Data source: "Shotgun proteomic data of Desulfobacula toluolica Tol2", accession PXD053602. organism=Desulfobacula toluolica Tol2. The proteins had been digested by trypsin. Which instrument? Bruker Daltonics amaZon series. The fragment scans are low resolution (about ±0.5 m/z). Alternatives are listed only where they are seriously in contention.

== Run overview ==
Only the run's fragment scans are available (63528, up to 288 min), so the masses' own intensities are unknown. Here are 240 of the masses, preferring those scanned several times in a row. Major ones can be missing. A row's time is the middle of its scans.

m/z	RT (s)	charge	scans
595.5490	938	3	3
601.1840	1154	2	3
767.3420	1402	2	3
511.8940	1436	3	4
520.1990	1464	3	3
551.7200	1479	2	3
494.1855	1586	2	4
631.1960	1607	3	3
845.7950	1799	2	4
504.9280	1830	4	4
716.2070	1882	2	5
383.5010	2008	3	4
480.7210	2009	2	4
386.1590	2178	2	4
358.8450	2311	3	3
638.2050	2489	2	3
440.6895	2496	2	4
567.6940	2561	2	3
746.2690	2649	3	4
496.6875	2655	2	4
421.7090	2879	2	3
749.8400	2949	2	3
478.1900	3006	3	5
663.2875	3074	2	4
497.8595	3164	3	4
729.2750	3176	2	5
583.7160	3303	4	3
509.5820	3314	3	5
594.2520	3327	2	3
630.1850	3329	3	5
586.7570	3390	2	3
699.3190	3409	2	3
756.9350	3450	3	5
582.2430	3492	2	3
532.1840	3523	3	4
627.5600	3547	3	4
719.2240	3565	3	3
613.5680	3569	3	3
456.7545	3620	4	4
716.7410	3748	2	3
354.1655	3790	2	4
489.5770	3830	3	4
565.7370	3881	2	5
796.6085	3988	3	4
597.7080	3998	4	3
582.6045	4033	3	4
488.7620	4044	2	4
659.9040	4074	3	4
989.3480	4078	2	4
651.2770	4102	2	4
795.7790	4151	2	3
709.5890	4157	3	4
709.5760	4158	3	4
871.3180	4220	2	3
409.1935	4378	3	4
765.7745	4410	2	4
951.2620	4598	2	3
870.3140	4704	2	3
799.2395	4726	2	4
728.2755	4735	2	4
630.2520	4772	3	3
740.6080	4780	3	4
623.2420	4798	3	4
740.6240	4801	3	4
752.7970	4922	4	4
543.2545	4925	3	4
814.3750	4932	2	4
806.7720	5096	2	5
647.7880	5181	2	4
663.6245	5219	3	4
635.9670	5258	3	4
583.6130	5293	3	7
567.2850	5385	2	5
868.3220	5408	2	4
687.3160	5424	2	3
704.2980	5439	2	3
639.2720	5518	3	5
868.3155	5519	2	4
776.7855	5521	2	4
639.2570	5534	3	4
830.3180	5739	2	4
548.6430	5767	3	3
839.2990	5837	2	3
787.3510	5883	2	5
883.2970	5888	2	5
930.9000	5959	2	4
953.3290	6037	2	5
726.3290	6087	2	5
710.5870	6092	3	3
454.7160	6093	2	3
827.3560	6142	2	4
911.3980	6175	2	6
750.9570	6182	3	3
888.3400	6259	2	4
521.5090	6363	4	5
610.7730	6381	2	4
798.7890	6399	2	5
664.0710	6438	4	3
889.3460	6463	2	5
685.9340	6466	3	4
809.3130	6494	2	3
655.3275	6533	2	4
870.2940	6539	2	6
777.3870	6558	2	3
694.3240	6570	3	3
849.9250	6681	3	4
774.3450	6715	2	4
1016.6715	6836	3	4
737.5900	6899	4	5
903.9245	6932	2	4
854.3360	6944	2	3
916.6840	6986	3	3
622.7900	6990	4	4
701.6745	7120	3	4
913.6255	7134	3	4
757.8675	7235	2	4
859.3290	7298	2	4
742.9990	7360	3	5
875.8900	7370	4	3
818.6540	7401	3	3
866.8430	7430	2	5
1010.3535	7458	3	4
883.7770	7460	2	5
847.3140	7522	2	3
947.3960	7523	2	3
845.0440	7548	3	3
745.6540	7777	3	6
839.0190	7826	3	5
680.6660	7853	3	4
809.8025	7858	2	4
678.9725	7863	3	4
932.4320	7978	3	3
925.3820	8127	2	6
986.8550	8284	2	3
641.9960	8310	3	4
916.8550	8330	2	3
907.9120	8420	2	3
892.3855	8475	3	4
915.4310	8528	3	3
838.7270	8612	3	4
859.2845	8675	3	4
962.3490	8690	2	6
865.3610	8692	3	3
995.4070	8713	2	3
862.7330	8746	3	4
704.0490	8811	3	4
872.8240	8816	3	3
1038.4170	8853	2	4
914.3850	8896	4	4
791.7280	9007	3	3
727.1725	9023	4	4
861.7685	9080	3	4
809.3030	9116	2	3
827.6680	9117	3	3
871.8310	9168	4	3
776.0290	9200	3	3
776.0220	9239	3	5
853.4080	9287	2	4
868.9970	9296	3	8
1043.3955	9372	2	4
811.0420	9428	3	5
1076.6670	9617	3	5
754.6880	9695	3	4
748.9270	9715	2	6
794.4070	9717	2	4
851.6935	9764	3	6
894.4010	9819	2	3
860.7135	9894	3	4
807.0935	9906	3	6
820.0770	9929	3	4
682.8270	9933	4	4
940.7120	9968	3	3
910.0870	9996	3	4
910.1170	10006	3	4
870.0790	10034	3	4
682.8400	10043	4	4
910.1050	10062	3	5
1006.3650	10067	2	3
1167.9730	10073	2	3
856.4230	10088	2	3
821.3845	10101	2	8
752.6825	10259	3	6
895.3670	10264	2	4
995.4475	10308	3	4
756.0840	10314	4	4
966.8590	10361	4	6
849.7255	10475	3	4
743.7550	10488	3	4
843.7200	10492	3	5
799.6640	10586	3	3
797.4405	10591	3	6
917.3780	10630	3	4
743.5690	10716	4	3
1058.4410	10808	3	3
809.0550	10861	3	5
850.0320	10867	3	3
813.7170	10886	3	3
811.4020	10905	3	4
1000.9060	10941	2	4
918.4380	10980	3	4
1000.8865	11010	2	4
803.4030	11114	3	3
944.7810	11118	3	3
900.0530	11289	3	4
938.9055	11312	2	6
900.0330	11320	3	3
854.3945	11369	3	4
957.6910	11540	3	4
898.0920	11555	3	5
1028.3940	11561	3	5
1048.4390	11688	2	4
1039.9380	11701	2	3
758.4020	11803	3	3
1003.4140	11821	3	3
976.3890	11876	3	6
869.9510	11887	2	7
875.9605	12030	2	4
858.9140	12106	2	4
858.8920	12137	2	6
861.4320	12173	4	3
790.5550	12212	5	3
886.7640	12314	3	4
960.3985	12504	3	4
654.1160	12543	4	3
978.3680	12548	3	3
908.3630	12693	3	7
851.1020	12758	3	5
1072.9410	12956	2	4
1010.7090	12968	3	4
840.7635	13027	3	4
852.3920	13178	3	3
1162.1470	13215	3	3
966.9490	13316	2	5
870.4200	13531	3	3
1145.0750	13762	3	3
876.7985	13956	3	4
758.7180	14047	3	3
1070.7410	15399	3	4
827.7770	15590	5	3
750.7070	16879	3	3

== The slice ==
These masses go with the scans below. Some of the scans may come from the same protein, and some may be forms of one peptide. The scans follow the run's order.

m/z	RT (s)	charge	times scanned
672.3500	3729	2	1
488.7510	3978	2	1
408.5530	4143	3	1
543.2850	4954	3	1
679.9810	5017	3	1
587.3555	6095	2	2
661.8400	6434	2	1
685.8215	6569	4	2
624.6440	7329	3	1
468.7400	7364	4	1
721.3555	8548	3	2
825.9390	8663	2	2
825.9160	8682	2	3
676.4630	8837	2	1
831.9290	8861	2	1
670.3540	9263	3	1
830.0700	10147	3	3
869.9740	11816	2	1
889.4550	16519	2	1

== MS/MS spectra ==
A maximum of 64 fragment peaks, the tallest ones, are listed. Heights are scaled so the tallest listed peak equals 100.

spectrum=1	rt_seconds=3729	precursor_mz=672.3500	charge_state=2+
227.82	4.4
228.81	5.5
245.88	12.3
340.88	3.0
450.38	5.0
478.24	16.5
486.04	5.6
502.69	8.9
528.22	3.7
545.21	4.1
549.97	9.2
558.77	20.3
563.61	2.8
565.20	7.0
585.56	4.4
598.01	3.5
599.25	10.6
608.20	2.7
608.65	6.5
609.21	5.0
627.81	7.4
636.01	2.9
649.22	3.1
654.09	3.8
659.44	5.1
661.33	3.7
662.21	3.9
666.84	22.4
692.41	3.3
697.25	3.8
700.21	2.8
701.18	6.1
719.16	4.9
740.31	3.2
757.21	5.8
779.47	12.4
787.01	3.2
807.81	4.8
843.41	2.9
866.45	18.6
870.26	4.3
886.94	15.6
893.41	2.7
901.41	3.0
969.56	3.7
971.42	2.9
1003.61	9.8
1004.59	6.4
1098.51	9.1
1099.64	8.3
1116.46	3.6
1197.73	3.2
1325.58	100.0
Best candidate: AGVLHSSFVAEVK
Assignment confidence: 0.99
Protein: Ketol-acid reductoisomerase (ilvC, K0NFP5)
Identified fragments: 245.88 is y2, 545.21 is y5, 692.41 is y6, 779.47 is y7, 866.45 is y8, 1003.61 is y9, 502.69 is y9++, 1116.46 is y10, 558.77 is y10++, 478.24 is b5, 565.20 is b6, 969.56 is b10, 1098.51 is b11, 528.22 is y5-NH3, 450.38 is a5, 549.97 is b11++ or y10-H2O++, 599.25 is b12++ or y11-H2O++, 1004.59 is y9 iso1

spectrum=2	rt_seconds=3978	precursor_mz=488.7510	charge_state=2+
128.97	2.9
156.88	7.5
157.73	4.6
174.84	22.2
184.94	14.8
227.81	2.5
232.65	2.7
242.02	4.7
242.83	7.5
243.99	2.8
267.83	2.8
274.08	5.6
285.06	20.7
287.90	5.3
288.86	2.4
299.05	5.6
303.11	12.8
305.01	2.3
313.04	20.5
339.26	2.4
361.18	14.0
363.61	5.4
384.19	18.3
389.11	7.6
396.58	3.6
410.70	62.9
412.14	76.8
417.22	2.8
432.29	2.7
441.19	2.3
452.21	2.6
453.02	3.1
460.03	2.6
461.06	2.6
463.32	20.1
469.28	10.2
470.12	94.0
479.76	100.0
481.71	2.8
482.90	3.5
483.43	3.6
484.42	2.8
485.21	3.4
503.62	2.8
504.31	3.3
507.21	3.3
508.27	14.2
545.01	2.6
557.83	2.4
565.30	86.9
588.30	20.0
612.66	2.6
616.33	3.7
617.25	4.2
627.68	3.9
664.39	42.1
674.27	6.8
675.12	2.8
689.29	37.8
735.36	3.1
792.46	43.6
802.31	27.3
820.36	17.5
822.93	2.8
Best candidate: GVMTVWQR
Assignment confidence: 0.65
Protein: Carboxyl transferase (TOL2_C38230, K0NC06), if the peptide is right
Identified fragments: 303.11 is y2, 588.30 is y4, 689.29 is y5, 820.36 is y6, 410.70 is y6++, 389.11 is b4, 674.27 is b6, 802.31 is b7, 285.06 is y2-H2O, 470.12 is b5-H2O, 128.97 is a2, 479.76 is precursor-H2O++, 675.12 is b6 iso1

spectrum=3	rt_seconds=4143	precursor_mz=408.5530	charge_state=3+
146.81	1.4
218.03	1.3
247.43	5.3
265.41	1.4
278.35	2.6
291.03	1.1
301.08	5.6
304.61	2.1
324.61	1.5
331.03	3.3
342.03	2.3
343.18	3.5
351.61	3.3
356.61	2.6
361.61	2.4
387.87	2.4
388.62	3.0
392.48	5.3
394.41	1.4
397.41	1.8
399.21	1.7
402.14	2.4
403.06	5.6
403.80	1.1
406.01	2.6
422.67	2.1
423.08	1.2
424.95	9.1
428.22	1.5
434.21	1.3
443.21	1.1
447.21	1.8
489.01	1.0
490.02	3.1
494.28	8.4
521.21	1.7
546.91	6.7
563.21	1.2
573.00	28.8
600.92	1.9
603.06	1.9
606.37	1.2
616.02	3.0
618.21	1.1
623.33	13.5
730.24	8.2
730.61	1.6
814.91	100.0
Best candidate: MKELVEYIAK
Assignment confidence: 0.99
Protein: RNA-binding protein KhpA (khpA, K0NNB4)
Identified fragments: 331.03 is y3, 494.28 is y4, 623.33 is y5, 361.61 is y6++, 546.91 is y9++, 301.08 is b5++, 730.24 is b6, 356.61 is b6-H2O++

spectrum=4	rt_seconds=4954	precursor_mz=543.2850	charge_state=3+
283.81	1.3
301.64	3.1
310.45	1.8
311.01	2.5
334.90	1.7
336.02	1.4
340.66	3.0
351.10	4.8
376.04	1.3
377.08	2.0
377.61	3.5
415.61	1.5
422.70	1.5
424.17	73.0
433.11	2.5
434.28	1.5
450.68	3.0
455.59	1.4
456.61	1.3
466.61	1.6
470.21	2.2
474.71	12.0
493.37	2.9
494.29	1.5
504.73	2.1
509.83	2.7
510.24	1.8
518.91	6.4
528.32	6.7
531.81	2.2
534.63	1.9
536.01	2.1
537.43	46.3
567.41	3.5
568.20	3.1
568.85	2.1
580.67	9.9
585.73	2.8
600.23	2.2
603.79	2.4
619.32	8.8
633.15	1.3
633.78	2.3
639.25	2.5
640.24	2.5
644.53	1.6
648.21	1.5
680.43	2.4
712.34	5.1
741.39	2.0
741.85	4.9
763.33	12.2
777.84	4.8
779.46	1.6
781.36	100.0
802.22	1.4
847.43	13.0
Best candidate: ARIPELTPEQAAGFK
Assignment confidence: 0.99
Protein: YCII-related domain-containing protein (TOL2_C18040, K0NGC9)
Identified fragments: 351.10 is y3, 493.37 is y5, 847.43 is y8, 424.17 is y8++, 474.71 is y9++, 567.41 is b5, 680.43 is b6, 781.36 is b7, 603.79 is b11++, 741.39 is b14++, 763.33 is b7-H2O, 537.43 is precursor-H2O+++

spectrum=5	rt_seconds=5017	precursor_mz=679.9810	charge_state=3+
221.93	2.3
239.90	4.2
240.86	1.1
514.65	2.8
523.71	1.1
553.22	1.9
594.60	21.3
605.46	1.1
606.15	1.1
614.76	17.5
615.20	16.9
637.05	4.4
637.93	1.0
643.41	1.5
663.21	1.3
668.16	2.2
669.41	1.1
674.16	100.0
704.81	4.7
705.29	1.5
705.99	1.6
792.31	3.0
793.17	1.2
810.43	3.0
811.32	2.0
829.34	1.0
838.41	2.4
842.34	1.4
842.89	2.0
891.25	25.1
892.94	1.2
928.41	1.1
Best candidate: EKPPGSVDVHYDSTGFFR
Assignment confidence: 0.90
Protein: Carboxyl transferase (TOL2_C38230, K0NC06)
Identified fragments: 614.76 is y10++, 891.25 is y16++, 594.60 is y16+++, 637.05 is y17+++, 810.43 is b8, 792.31 is b8-H2O, 514.65 is b10-H2O++, 674.16 is precursor-H2O+++, 793.17 is b8-H2O iso1, 811.32 is b8 iso1

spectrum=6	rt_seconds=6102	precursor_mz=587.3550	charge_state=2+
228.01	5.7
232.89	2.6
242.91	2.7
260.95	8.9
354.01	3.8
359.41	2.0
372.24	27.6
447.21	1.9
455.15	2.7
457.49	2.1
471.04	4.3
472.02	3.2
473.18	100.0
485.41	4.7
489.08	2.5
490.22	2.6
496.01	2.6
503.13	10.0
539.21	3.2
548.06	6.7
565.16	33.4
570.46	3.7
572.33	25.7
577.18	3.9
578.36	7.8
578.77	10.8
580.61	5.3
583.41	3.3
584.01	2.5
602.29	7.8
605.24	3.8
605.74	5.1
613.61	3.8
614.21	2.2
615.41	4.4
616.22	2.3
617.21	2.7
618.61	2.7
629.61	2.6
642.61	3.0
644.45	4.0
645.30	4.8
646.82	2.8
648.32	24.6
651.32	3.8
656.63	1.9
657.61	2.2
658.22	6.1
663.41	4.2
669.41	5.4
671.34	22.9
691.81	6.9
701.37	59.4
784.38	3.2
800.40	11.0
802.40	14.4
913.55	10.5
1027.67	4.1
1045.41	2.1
Best candidate: LFLEVVTPQK
Assignment confidence: 0.95
Protein: ATP synthase epsilon chain (atpC, K0NJS5)
Identified fragments: 372.24 is y3, 473.18 is y4, 572.33 is y5, 671.34 is y6, 800.40 is y7, 913.55 is y8, 260.95 is b2, 503.13 is b4, 602.29 is b5, 701.37 is b6, 802.40 is b7, 1027.67 is b9, 455.15 is y4-H2O, 784.38 is b7-H2O, 578.36 is precursor-H2O++

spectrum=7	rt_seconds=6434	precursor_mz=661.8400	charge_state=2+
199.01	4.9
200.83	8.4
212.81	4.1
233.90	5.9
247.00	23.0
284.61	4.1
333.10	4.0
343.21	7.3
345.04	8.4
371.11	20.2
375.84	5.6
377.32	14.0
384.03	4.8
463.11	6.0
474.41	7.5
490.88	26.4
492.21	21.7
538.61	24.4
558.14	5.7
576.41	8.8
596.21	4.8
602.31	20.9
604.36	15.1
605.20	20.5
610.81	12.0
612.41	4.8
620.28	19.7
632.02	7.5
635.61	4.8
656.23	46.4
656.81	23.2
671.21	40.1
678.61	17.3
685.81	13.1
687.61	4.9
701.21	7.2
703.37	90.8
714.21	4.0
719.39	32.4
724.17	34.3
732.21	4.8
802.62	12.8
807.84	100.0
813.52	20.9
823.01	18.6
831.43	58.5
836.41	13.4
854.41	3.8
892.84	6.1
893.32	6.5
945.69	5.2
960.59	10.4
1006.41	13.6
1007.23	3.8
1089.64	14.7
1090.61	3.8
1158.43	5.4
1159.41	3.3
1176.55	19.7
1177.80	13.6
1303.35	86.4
Best candidate: VFMILVQEESK
Assignment confidence: 0.99
Protein: Rbr4: rubrerythrin (rbr4, K0N7E9)
Identified fragments: 492.21 is y4, 620.28 is y5, 719.39 is y6, 538.61 is y9++, 612.41 is y10++, 247.00 is b2, 604.36 is b5, 703.37 is b6, 831.43 is b7, 960.59 is b8, 1089.64 is b9, 1176.55 is b10, 602.31 is y5-H2O, 813.52 is b7-H2O, 1158.43 is b10-H2O, 463.11 is a4, 1090.61 is b9 iso1, 1159.41 is b10-H2O iso1

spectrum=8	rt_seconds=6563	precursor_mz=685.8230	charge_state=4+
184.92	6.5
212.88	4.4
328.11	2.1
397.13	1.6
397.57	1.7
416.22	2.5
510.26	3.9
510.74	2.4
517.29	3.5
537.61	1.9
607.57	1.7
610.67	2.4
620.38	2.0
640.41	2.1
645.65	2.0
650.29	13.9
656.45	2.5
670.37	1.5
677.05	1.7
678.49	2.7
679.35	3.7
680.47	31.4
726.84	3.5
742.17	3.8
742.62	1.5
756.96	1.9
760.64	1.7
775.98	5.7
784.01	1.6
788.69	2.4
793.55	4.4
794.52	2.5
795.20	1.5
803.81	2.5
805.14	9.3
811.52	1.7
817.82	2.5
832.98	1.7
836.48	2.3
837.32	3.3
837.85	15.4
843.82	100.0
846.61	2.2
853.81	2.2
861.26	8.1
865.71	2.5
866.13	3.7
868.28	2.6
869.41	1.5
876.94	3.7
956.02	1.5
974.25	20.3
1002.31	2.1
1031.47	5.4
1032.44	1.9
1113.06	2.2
Best candidate: LVDGSEHMEYKPDYGPEIYTGLVK
Assignment confidence: 0.99
Protein: Carboxyl transferase (TOL2_C38230, K0NC06)
Identified fragments: 416.22 is y4, 517.29 is y5, 680.47 is y6, 793.55 is y7, 510.26 is y9++, 620.38 is y11++, 805.14 is y21+++, 843.82 is y22+++, 328.11 is b3, 861.26 is b15++, 974.25 is b17++, 650.29 is b17+++, 837.85 is y22-NH3+++ or y22-H2O+++, 794.52 is y7 iso1

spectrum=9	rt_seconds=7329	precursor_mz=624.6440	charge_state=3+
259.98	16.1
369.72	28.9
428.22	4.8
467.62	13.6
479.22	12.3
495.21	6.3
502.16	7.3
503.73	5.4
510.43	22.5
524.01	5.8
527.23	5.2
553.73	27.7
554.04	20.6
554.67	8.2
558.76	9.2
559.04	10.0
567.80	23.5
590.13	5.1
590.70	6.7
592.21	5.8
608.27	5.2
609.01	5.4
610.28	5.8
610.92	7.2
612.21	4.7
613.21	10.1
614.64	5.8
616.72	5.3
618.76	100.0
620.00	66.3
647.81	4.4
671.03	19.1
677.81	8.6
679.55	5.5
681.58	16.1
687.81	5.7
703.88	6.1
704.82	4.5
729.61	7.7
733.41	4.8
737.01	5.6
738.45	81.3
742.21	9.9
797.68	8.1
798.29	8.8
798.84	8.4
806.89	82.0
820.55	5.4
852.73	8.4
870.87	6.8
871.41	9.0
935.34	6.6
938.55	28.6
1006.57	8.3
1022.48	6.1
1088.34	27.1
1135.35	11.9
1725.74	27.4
Best candidate: MKEEDWDSIIDIHLK
Assignment confidence: 0.99
Protein: BzdZ: predicted dehydrogenase (bzdZ, K0NHX5)
Identified fragments: 510.43 is y4, 738.45 is y6, 369.72 is y6++, 938.55 is y8, 527.23 is y9++, 677.81 is y11++, 742.21 is y12++, 871.41 is y14++, 467.62 is b7++, 567.80 is b9++, 681.58 is b11++, 1725.74 is b14, 608.27 is y5-NH3, 733.41 is y12-H2O++, 502.16 is b8-H2O++, 558.76 is b9-H2O++, 259.98 is b2 or y2, 797.68 is b13-H2O++ or y13-H2O++, 806.89 is y13++ or b13++, 618.76 is precursor-H2O+++

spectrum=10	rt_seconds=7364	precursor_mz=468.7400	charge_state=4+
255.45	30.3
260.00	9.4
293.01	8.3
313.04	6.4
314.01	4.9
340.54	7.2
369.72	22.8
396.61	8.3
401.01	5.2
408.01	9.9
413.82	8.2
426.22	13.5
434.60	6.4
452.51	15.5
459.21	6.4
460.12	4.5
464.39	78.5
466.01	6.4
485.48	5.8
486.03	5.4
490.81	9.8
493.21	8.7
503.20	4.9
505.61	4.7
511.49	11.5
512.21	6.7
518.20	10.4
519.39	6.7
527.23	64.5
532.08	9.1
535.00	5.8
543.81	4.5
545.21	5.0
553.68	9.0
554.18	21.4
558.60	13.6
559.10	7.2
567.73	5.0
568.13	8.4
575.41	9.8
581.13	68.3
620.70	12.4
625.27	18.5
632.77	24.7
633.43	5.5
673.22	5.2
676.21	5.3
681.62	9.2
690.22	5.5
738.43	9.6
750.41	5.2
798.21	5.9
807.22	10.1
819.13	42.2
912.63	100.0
Same neutral mass as scan 9, at another charge. Recurring here: scan 9's b9++, b11++, y6++ and y9++.
Best candidate: MKEEDWDSIIDIHLK
Assignment confidence: 0.99
Protein: BzdZ: predicted dehydrogenase (bzdZ, K0NHX5)
Identified fragments: 255.45 is y4++, 625.27 is y5, 369.72 is y6++, 426.22 is y7++, 527.23 is y9++, 620.70 is y10++, 452.51 is y11+++, 581.13 is y14+++, 518.20 is b4, 819.13 is b6, 511.49 is b8++, 568.13 is b9++, 681.62 is b11++, 493.21 is y4-NH3, 558.60 is b9-H2O++, 260.00 is y2 or b2, 738.43 is y6 or b12++, 807.22 is y13++ or b13++, 464.39 is precursor-H2O++++

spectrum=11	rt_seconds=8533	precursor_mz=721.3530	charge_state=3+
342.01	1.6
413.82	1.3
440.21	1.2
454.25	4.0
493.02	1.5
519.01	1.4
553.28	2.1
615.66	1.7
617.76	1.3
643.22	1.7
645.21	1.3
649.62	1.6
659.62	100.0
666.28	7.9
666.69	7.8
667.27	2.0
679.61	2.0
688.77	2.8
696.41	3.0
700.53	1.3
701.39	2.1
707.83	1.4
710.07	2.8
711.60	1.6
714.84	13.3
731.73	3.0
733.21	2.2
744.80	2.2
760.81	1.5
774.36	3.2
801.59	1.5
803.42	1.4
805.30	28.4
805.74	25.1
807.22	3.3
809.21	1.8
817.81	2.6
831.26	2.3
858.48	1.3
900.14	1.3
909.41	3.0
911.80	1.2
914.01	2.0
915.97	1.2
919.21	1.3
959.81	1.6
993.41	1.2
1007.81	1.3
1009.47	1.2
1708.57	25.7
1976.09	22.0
Best candidate: VSPGLVFMPFHFEEANVNK
Assignment confidence: 0.99
Protein: nitrate reductase (cytochrome) (fdhH, K0NEJ3)
Identified fragments: 666.28 is y11++, 731.73 is y12++, 805.30 is y13++, 1708.57 is y14, 1976.09 is y17, 659.62 is y17+++, 454.25 is b5, 553.28 is b6, 831.26 is b8, 744.80 is b13++

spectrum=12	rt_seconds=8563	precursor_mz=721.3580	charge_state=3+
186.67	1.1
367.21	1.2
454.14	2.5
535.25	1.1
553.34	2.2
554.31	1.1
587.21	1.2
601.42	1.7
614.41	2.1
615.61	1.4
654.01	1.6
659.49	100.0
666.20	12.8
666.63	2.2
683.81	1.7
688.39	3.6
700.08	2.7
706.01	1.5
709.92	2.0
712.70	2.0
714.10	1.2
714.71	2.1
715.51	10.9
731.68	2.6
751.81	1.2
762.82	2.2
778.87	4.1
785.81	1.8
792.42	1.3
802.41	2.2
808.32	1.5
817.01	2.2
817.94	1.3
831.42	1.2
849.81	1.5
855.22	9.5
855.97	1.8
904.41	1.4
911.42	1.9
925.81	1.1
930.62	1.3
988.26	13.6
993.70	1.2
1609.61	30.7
The same precursor as scan 11. The peaks in common include that scan's b5, b6, y11++, y12++ and y17+++.
Best candidate: VSPGLVFMPFHFEEANVNK
Assignment confidence: 0.90
Protein: nitrate reductase (cytochrome) (fdhH, K0NEJ3)
Identified fragments: 666.20 is y11++, 731.68 is y12++, 1609.61 is y13, 855.22 is y14++, 988.26 is y17++, 659.49 is y17+++, 688.39 is y18+++, 454.14 is b5, 553.34 is b6, 700.08 is b7, 715.51 is precursor-H2O+++

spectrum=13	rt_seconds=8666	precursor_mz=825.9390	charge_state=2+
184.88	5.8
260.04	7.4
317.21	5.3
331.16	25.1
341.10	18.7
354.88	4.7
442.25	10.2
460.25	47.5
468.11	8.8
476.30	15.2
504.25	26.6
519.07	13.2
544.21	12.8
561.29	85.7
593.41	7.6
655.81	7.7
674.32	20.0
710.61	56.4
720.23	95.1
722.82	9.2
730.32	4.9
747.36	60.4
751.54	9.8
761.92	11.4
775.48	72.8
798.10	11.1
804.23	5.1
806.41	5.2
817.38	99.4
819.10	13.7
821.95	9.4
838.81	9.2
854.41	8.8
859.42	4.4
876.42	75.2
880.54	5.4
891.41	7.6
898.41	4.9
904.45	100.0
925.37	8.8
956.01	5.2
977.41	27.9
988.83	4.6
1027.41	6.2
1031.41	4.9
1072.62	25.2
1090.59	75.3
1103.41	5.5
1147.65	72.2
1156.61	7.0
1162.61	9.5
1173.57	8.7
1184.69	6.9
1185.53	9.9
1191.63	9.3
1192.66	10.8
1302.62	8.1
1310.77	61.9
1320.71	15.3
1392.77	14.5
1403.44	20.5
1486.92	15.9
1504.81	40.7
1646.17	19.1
Best candidate: LVQYGWETITEALK
Assignment confidence: 0.99
Protein: Ketol-acid reductoisomerase (ilvC, K0NFP5)
Identified fragments: 260.04 is y2, 331.16 is y3, 460.25 is y4, 674.32 is y6, 775.48 is y7, 904.45 is y8, 1090.59 is y9, 1147.65 is y10, 1310.77 is y11, 655.81 is y11++, 720.23 is y12++, 341.10 is b3, 504.25 is b4, 747.36 is b6, 876.42 is b7, 977.41 is b8, 1191.63 is b10, 1320.71 is b11, 1504.81 is b13, 442.25 is y4-H2O, 544.21 is b5-NH3, 730.32 is b6-NH3, 859.42 is b7-NH3, 1173.57 is b10-H2O, 1302.62 is b11-H2O, 476.30 is a4, 561.29 is y5 or b5, 1072.62 is b9-H2O or y9-H2O, 817.38 is precursor-H2O++

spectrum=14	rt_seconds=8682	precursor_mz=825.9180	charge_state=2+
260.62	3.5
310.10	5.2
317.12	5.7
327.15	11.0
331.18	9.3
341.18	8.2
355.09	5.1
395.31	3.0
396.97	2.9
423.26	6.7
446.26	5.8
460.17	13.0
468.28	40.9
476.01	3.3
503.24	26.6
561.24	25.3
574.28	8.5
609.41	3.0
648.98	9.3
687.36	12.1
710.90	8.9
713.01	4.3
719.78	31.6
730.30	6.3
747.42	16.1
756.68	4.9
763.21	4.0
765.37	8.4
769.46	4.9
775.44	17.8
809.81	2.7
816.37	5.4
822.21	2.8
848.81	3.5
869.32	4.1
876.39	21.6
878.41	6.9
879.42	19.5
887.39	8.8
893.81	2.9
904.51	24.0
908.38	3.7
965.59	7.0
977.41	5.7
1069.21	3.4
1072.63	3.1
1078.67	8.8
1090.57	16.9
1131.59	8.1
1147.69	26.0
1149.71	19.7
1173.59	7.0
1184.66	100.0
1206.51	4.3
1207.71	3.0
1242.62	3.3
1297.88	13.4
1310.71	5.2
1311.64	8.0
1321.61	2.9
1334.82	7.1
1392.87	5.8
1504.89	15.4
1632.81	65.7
Same precursor as scan 13 and at about the same time. The peaks in common include that scan's b13, y3, y4, y7, y8, y10, y11 and y12++.
Best candidate: LVQYGWETITEALK
Assignment confidence: 0.99
Protein: Ketol-acid reductoisomerase (ilvC, K0NFP5)
Identified fragments: 331.18 is y3, 460.17 is y4, 775.44 is y7, 904.51 is y8, 1147.69 is y10, 574.28 is y10++, 1310.71 is y11, 719.78 is y12++, 769.46 is y13++, 341.18 is b3, 747.42 is b6, 876.39 is b7, 977.41 is b8, 1504.89 is b13, 887.39 is y8-NH3, 710.90 is y12-H2O++, 730.30 is b6-NH3, 1173.59 is b10-H2O, 561.24 is b5 or y5, 1090.57 is y9 or b9

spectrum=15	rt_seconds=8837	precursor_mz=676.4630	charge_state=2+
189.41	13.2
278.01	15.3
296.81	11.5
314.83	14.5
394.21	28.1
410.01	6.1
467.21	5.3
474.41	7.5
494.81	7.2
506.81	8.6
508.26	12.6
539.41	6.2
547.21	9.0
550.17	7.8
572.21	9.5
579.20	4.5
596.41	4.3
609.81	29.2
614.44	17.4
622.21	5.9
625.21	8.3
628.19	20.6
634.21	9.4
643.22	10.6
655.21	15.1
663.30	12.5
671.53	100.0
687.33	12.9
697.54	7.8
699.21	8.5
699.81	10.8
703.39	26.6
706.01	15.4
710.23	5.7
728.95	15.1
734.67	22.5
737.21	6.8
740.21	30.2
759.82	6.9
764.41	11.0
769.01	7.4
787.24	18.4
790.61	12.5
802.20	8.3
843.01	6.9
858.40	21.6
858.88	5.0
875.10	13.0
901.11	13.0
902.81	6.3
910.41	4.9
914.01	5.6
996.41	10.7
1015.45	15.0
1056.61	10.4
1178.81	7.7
Best candidate: unidentified

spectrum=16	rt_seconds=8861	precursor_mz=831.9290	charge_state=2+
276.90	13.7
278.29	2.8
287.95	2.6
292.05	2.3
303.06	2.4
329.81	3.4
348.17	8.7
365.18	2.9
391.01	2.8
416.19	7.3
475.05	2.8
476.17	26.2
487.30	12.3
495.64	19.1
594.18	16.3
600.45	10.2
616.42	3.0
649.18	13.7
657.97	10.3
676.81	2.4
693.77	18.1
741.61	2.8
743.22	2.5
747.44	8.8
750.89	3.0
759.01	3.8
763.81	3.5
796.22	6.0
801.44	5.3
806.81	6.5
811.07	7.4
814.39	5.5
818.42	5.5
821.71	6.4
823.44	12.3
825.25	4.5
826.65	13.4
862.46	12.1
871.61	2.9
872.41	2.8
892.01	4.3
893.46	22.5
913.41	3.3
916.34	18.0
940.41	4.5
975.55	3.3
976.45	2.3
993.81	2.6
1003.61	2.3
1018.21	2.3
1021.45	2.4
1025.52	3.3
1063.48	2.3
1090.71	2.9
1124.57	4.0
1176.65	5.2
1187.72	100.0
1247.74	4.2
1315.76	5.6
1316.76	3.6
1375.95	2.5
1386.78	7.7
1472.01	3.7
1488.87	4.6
Best candidate: YLAQPDLDFIAQIR
Assignment confidence: 0.99
Protein: QmoC: predicted quinone interacting membrane bound oxidoreductase, subunit C (qmoC, K0NI10)
Identified fragments: 416.19 is y3, 487.30 is y4, 600.45 is y5, 747.44 is y6, 862.46 is y7, 975.55 is y8, 1090.71 is y9, 1187.72 is y10, 594.18 is y10++, 1315.76 is y11, 1386.78 is y12, 693.77 is y12++, 276.90 is b2, 348.17 is b3, 476.17 is b4, 801.44 is b7, 916.34 is b8, 1063.48 is b9, 1176.65 is b10, 1247.74 is b11, 1488.87 is b13, 976.45 is y8 iso1, 1316.76 is y11 iso1

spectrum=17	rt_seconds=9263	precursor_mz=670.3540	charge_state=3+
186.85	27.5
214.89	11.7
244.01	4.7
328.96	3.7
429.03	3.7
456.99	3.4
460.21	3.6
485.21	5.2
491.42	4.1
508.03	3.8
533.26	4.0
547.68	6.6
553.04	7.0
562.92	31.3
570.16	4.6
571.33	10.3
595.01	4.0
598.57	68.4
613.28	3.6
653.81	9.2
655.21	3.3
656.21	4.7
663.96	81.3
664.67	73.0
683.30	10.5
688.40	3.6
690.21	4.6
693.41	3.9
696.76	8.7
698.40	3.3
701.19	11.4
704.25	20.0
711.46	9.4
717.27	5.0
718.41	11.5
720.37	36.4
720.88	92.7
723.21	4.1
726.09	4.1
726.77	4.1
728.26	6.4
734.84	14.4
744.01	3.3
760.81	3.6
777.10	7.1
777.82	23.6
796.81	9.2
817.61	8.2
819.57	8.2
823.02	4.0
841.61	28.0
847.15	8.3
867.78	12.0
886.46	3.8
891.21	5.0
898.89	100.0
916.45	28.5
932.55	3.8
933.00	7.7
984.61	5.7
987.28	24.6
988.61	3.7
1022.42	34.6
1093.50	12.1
Best candidate: TIIELLMAHAPDSPELMK
Assignment confidence: 0.99
Protein: BamI3: uncharacterized anaerobic dehydrogenase, 2Fe-2S and 4Fe-4S ferredoxin iron-sulfur protein (bamI, K0NCK8)
Identified fragments: 704.25 is y6, 916.45 is y8, 987.28 is y9, 562.92 is y10++, 598.57 is y11++, 663.96 is y12++, 720.37 is y13++, 841.61 is y15++, 214.89 is b2, 570.16 is b5, 683.30 is b6, 1022.42 is b9, 1093.50 is b10, 653.81 is b12++, 696.76 is b13++, 711.46 is y13-H2O++

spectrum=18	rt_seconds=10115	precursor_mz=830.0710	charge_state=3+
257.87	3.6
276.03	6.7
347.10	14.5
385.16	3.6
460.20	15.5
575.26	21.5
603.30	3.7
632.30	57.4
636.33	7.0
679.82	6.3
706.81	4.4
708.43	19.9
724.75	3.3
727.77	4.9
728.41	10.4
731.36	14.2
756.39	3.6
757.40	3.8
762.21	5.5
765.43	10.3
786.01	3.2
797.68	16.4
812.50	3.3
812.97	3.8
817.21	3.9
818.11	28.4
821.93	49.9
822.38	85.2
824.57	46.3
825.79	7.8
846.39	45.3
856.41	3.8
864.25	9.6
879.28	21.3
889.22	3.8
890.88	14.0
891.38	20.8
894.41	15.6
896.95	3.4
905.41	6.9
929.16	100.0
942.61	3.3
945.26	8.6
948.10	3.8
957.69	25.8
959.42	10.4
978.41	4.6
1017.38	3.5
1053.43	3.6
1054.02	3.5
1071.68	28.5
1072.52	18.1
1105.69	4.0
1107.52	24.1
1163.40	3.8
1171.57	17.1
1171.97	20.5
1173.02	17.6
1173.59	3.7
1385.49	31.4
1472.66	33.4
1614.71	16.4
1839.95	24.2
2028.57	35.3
Best candidate: DRIPLIWFQDTSGIDVGDIAEK
Assignment confidence: 0.99
Protein: Carboxyl transferase (TOL2_C38230, K0NC06)
Identified fragments: 276.03 is y2, 347.10 is y3, 460.20 is y4, 575.26 is y5, 632.30 is y6, 731.36 is y7, 846.39 is y8, 959.42 is y9, 603.30 is y12++, 724.75 is y14++, 797.68 is y15++, 891.38 is y16++, 385.16 is b3, 708.43 is b6, 894.41 is b7, 1385.49 is b11, 1472.66 is b12, 765.43 is b13++, 822.38 is b14++, 879.28 is b15++, 929.16 is b16++, 957.69 is b17++, 1071.68 is b19++, 1107.52 is b20++, 1171.97 is b21++, 727.77 is b12-H2O++, 756.39 is b13-H2O++, 812.97 is b14-H2O++

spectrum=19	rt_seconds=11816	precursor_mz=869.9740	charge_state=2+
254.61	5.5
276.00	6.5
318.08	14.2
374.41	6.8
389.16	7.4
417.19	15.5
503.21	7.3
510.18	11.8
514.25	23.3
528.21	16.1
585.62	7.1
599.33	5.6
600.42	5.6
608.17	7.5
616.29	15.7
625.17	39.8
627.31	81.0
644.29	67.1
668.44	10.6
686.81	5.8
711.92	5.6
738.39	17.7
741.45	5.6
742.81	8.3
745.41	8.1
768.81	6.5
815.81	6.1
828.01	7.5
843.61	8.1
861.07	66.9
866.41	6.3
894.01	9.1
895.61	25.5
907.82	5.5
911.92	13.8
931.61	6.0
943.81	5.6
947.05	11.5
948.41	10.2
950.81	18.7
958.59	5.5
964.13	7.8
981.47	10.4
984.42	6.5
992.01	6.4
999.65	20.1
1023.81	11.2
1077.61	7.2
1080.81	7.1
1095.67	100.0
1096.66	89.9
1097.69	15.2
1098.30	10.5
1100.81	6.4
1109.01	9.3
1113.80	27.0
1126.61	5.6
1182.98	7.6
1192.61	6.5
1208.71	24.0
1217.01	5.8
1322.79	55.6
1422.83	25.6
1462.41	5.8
Best candidate: FGIVNLPFLIDSFEK
Assignment confidence: 0.99
Protein: DctP9: TRAP dicarboxylate transporter periplasmic binding protein (dctP9, K0N7S3)
Identified fragments: 276.00 is y2, 510.18 is y4, 625.17 is y5, 738.39 is y6, 1095.67 is y9, 1208.71 is y10, 1322.79 is y11, 318.08 is b3, 417.19 is b4, 644.29 is b6, 741.45 is b7, 608.17 is y5-NH3, 981.47 is y8-NH3, 1077.61 is y9-H2O, 514.25 is b5-NH3, 627.31 is b6-NH3, 984.42 is b9-NH3, 389.16 is a4, 503.21 is a5, 616.29 is a6, 861.07 is precursor-H2O++

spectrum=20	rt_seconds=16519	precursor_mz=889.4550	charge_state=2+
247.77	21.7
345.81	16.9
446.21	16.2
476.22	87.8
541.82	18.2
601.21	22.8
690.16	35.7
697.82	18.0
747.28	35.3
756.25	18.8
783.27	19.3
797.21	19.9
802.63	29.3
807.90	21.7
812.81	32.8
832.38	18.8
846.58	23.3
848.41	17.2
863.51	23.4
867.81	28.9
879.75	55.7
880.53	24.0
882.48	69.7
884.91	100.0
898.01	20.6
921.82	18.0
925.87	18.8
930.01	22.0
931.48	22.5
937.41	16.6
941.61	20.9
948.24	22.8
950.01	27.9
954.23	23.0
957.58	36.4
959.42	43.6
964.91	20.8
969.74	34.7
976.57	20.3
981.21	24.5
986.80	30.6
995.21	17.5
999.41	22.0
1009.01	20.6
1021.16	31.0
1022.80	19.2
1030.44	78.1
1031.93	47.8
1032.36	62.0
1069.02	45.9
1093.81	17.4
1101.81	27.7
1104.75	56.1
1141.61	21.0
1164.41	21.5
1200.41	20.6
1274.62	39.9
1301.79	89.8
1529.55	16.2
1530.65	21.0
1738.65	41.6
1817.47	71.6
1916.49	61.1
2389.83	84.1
Best candidate: FLEIVEAEVGDVDITK via the M+1 peak
Assignment confidence: 0.80
Protein: EtfA3: electron transfer flavoprotein, alpha subunit (etfA3, K0NEG7), if the peptide is right
Identified fragments: 476.22 is y4, 690.16 is y6, 747.28 is y7, 846.58 is y8, 1274.62 is y12, 802.63 is b7, 931.48 is b8, 1030.44 is b9, 1301.79 is b12, 1529.55 is b14, 879.75 is precursor-H2O++

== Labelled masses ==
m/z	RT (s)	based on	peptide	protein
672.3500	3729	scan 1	AGVLHSSFVAEVK	ilvC
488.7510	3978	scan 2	GVMTVWQR (uncertain)	Carboxyl transferase (K0NC06), if the peptide is right
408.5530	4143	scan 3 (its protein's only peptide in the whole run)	MKELVEYIAK	khpA (rests on one peptide)
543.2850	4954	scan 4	ARIPELTPEQAAGFK	YCII-related domain-containing protein (K0NGC9)
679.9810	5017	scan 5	EKPPGSVDVHYDSTGFFR	Carboxyl transferase (K0NC06)
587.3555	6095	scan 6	LFLEVVTPQK	atpC
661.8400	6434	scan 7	VFMILVQEESK	rbr4
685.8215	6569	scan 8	LVDGSEHMEYKPDYGPEIYTGLVK	Carboxyl transferase (K0NC06)
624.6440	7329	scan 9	MKEEDWDSIIDIHLK	bzdZ
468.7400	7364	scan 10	MKEEDWDSIIDIHLK	bzdZ
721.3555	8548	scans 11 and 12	VSPGLVFMPFHFEEANVNK	fdhH
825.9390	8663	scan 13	LVQYGWETITEALK	ilvC
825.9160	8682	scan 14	LVQYGWETITEALK	ilvC
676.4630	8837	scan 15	unknown	-
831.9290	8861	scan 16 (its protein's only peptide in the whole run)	YLAQPDLDFIAQIR	qmoC (rests on one peptide)
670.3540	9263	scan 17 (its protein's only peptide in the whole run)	TIIELLMAHAPDSPELMK	bamI (rests on one peptide)
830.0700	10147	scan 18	DRIPLIWFQDTSGIDVGDIAEK	Carboxyl transferase (K0NC06)
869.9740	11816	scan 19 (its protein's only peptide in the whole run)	FGIVNLPFLIDSFEK	dctP9 (rests on one peptide)
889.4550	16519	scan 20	FLEIVEAEVGDVDITK via the M+1 peak (uncertain)	etfA3, if the peptide is right

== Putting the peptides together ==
- Scans 1, 13 and 14: 2 peptides of Ketol-acid reductoisomerase (ilvC, K0NFP5). These scans cover residues 203-215 and 253-266 of its 490 residues.
- Scans 5, 8 and 18: 3 peptides of Carboxyl transferase (TOL2_C38230, K0NC06). These scans cover residues 247-264, 328-351 and 402-423 of its 577 residues. Scan 2 may belong here too.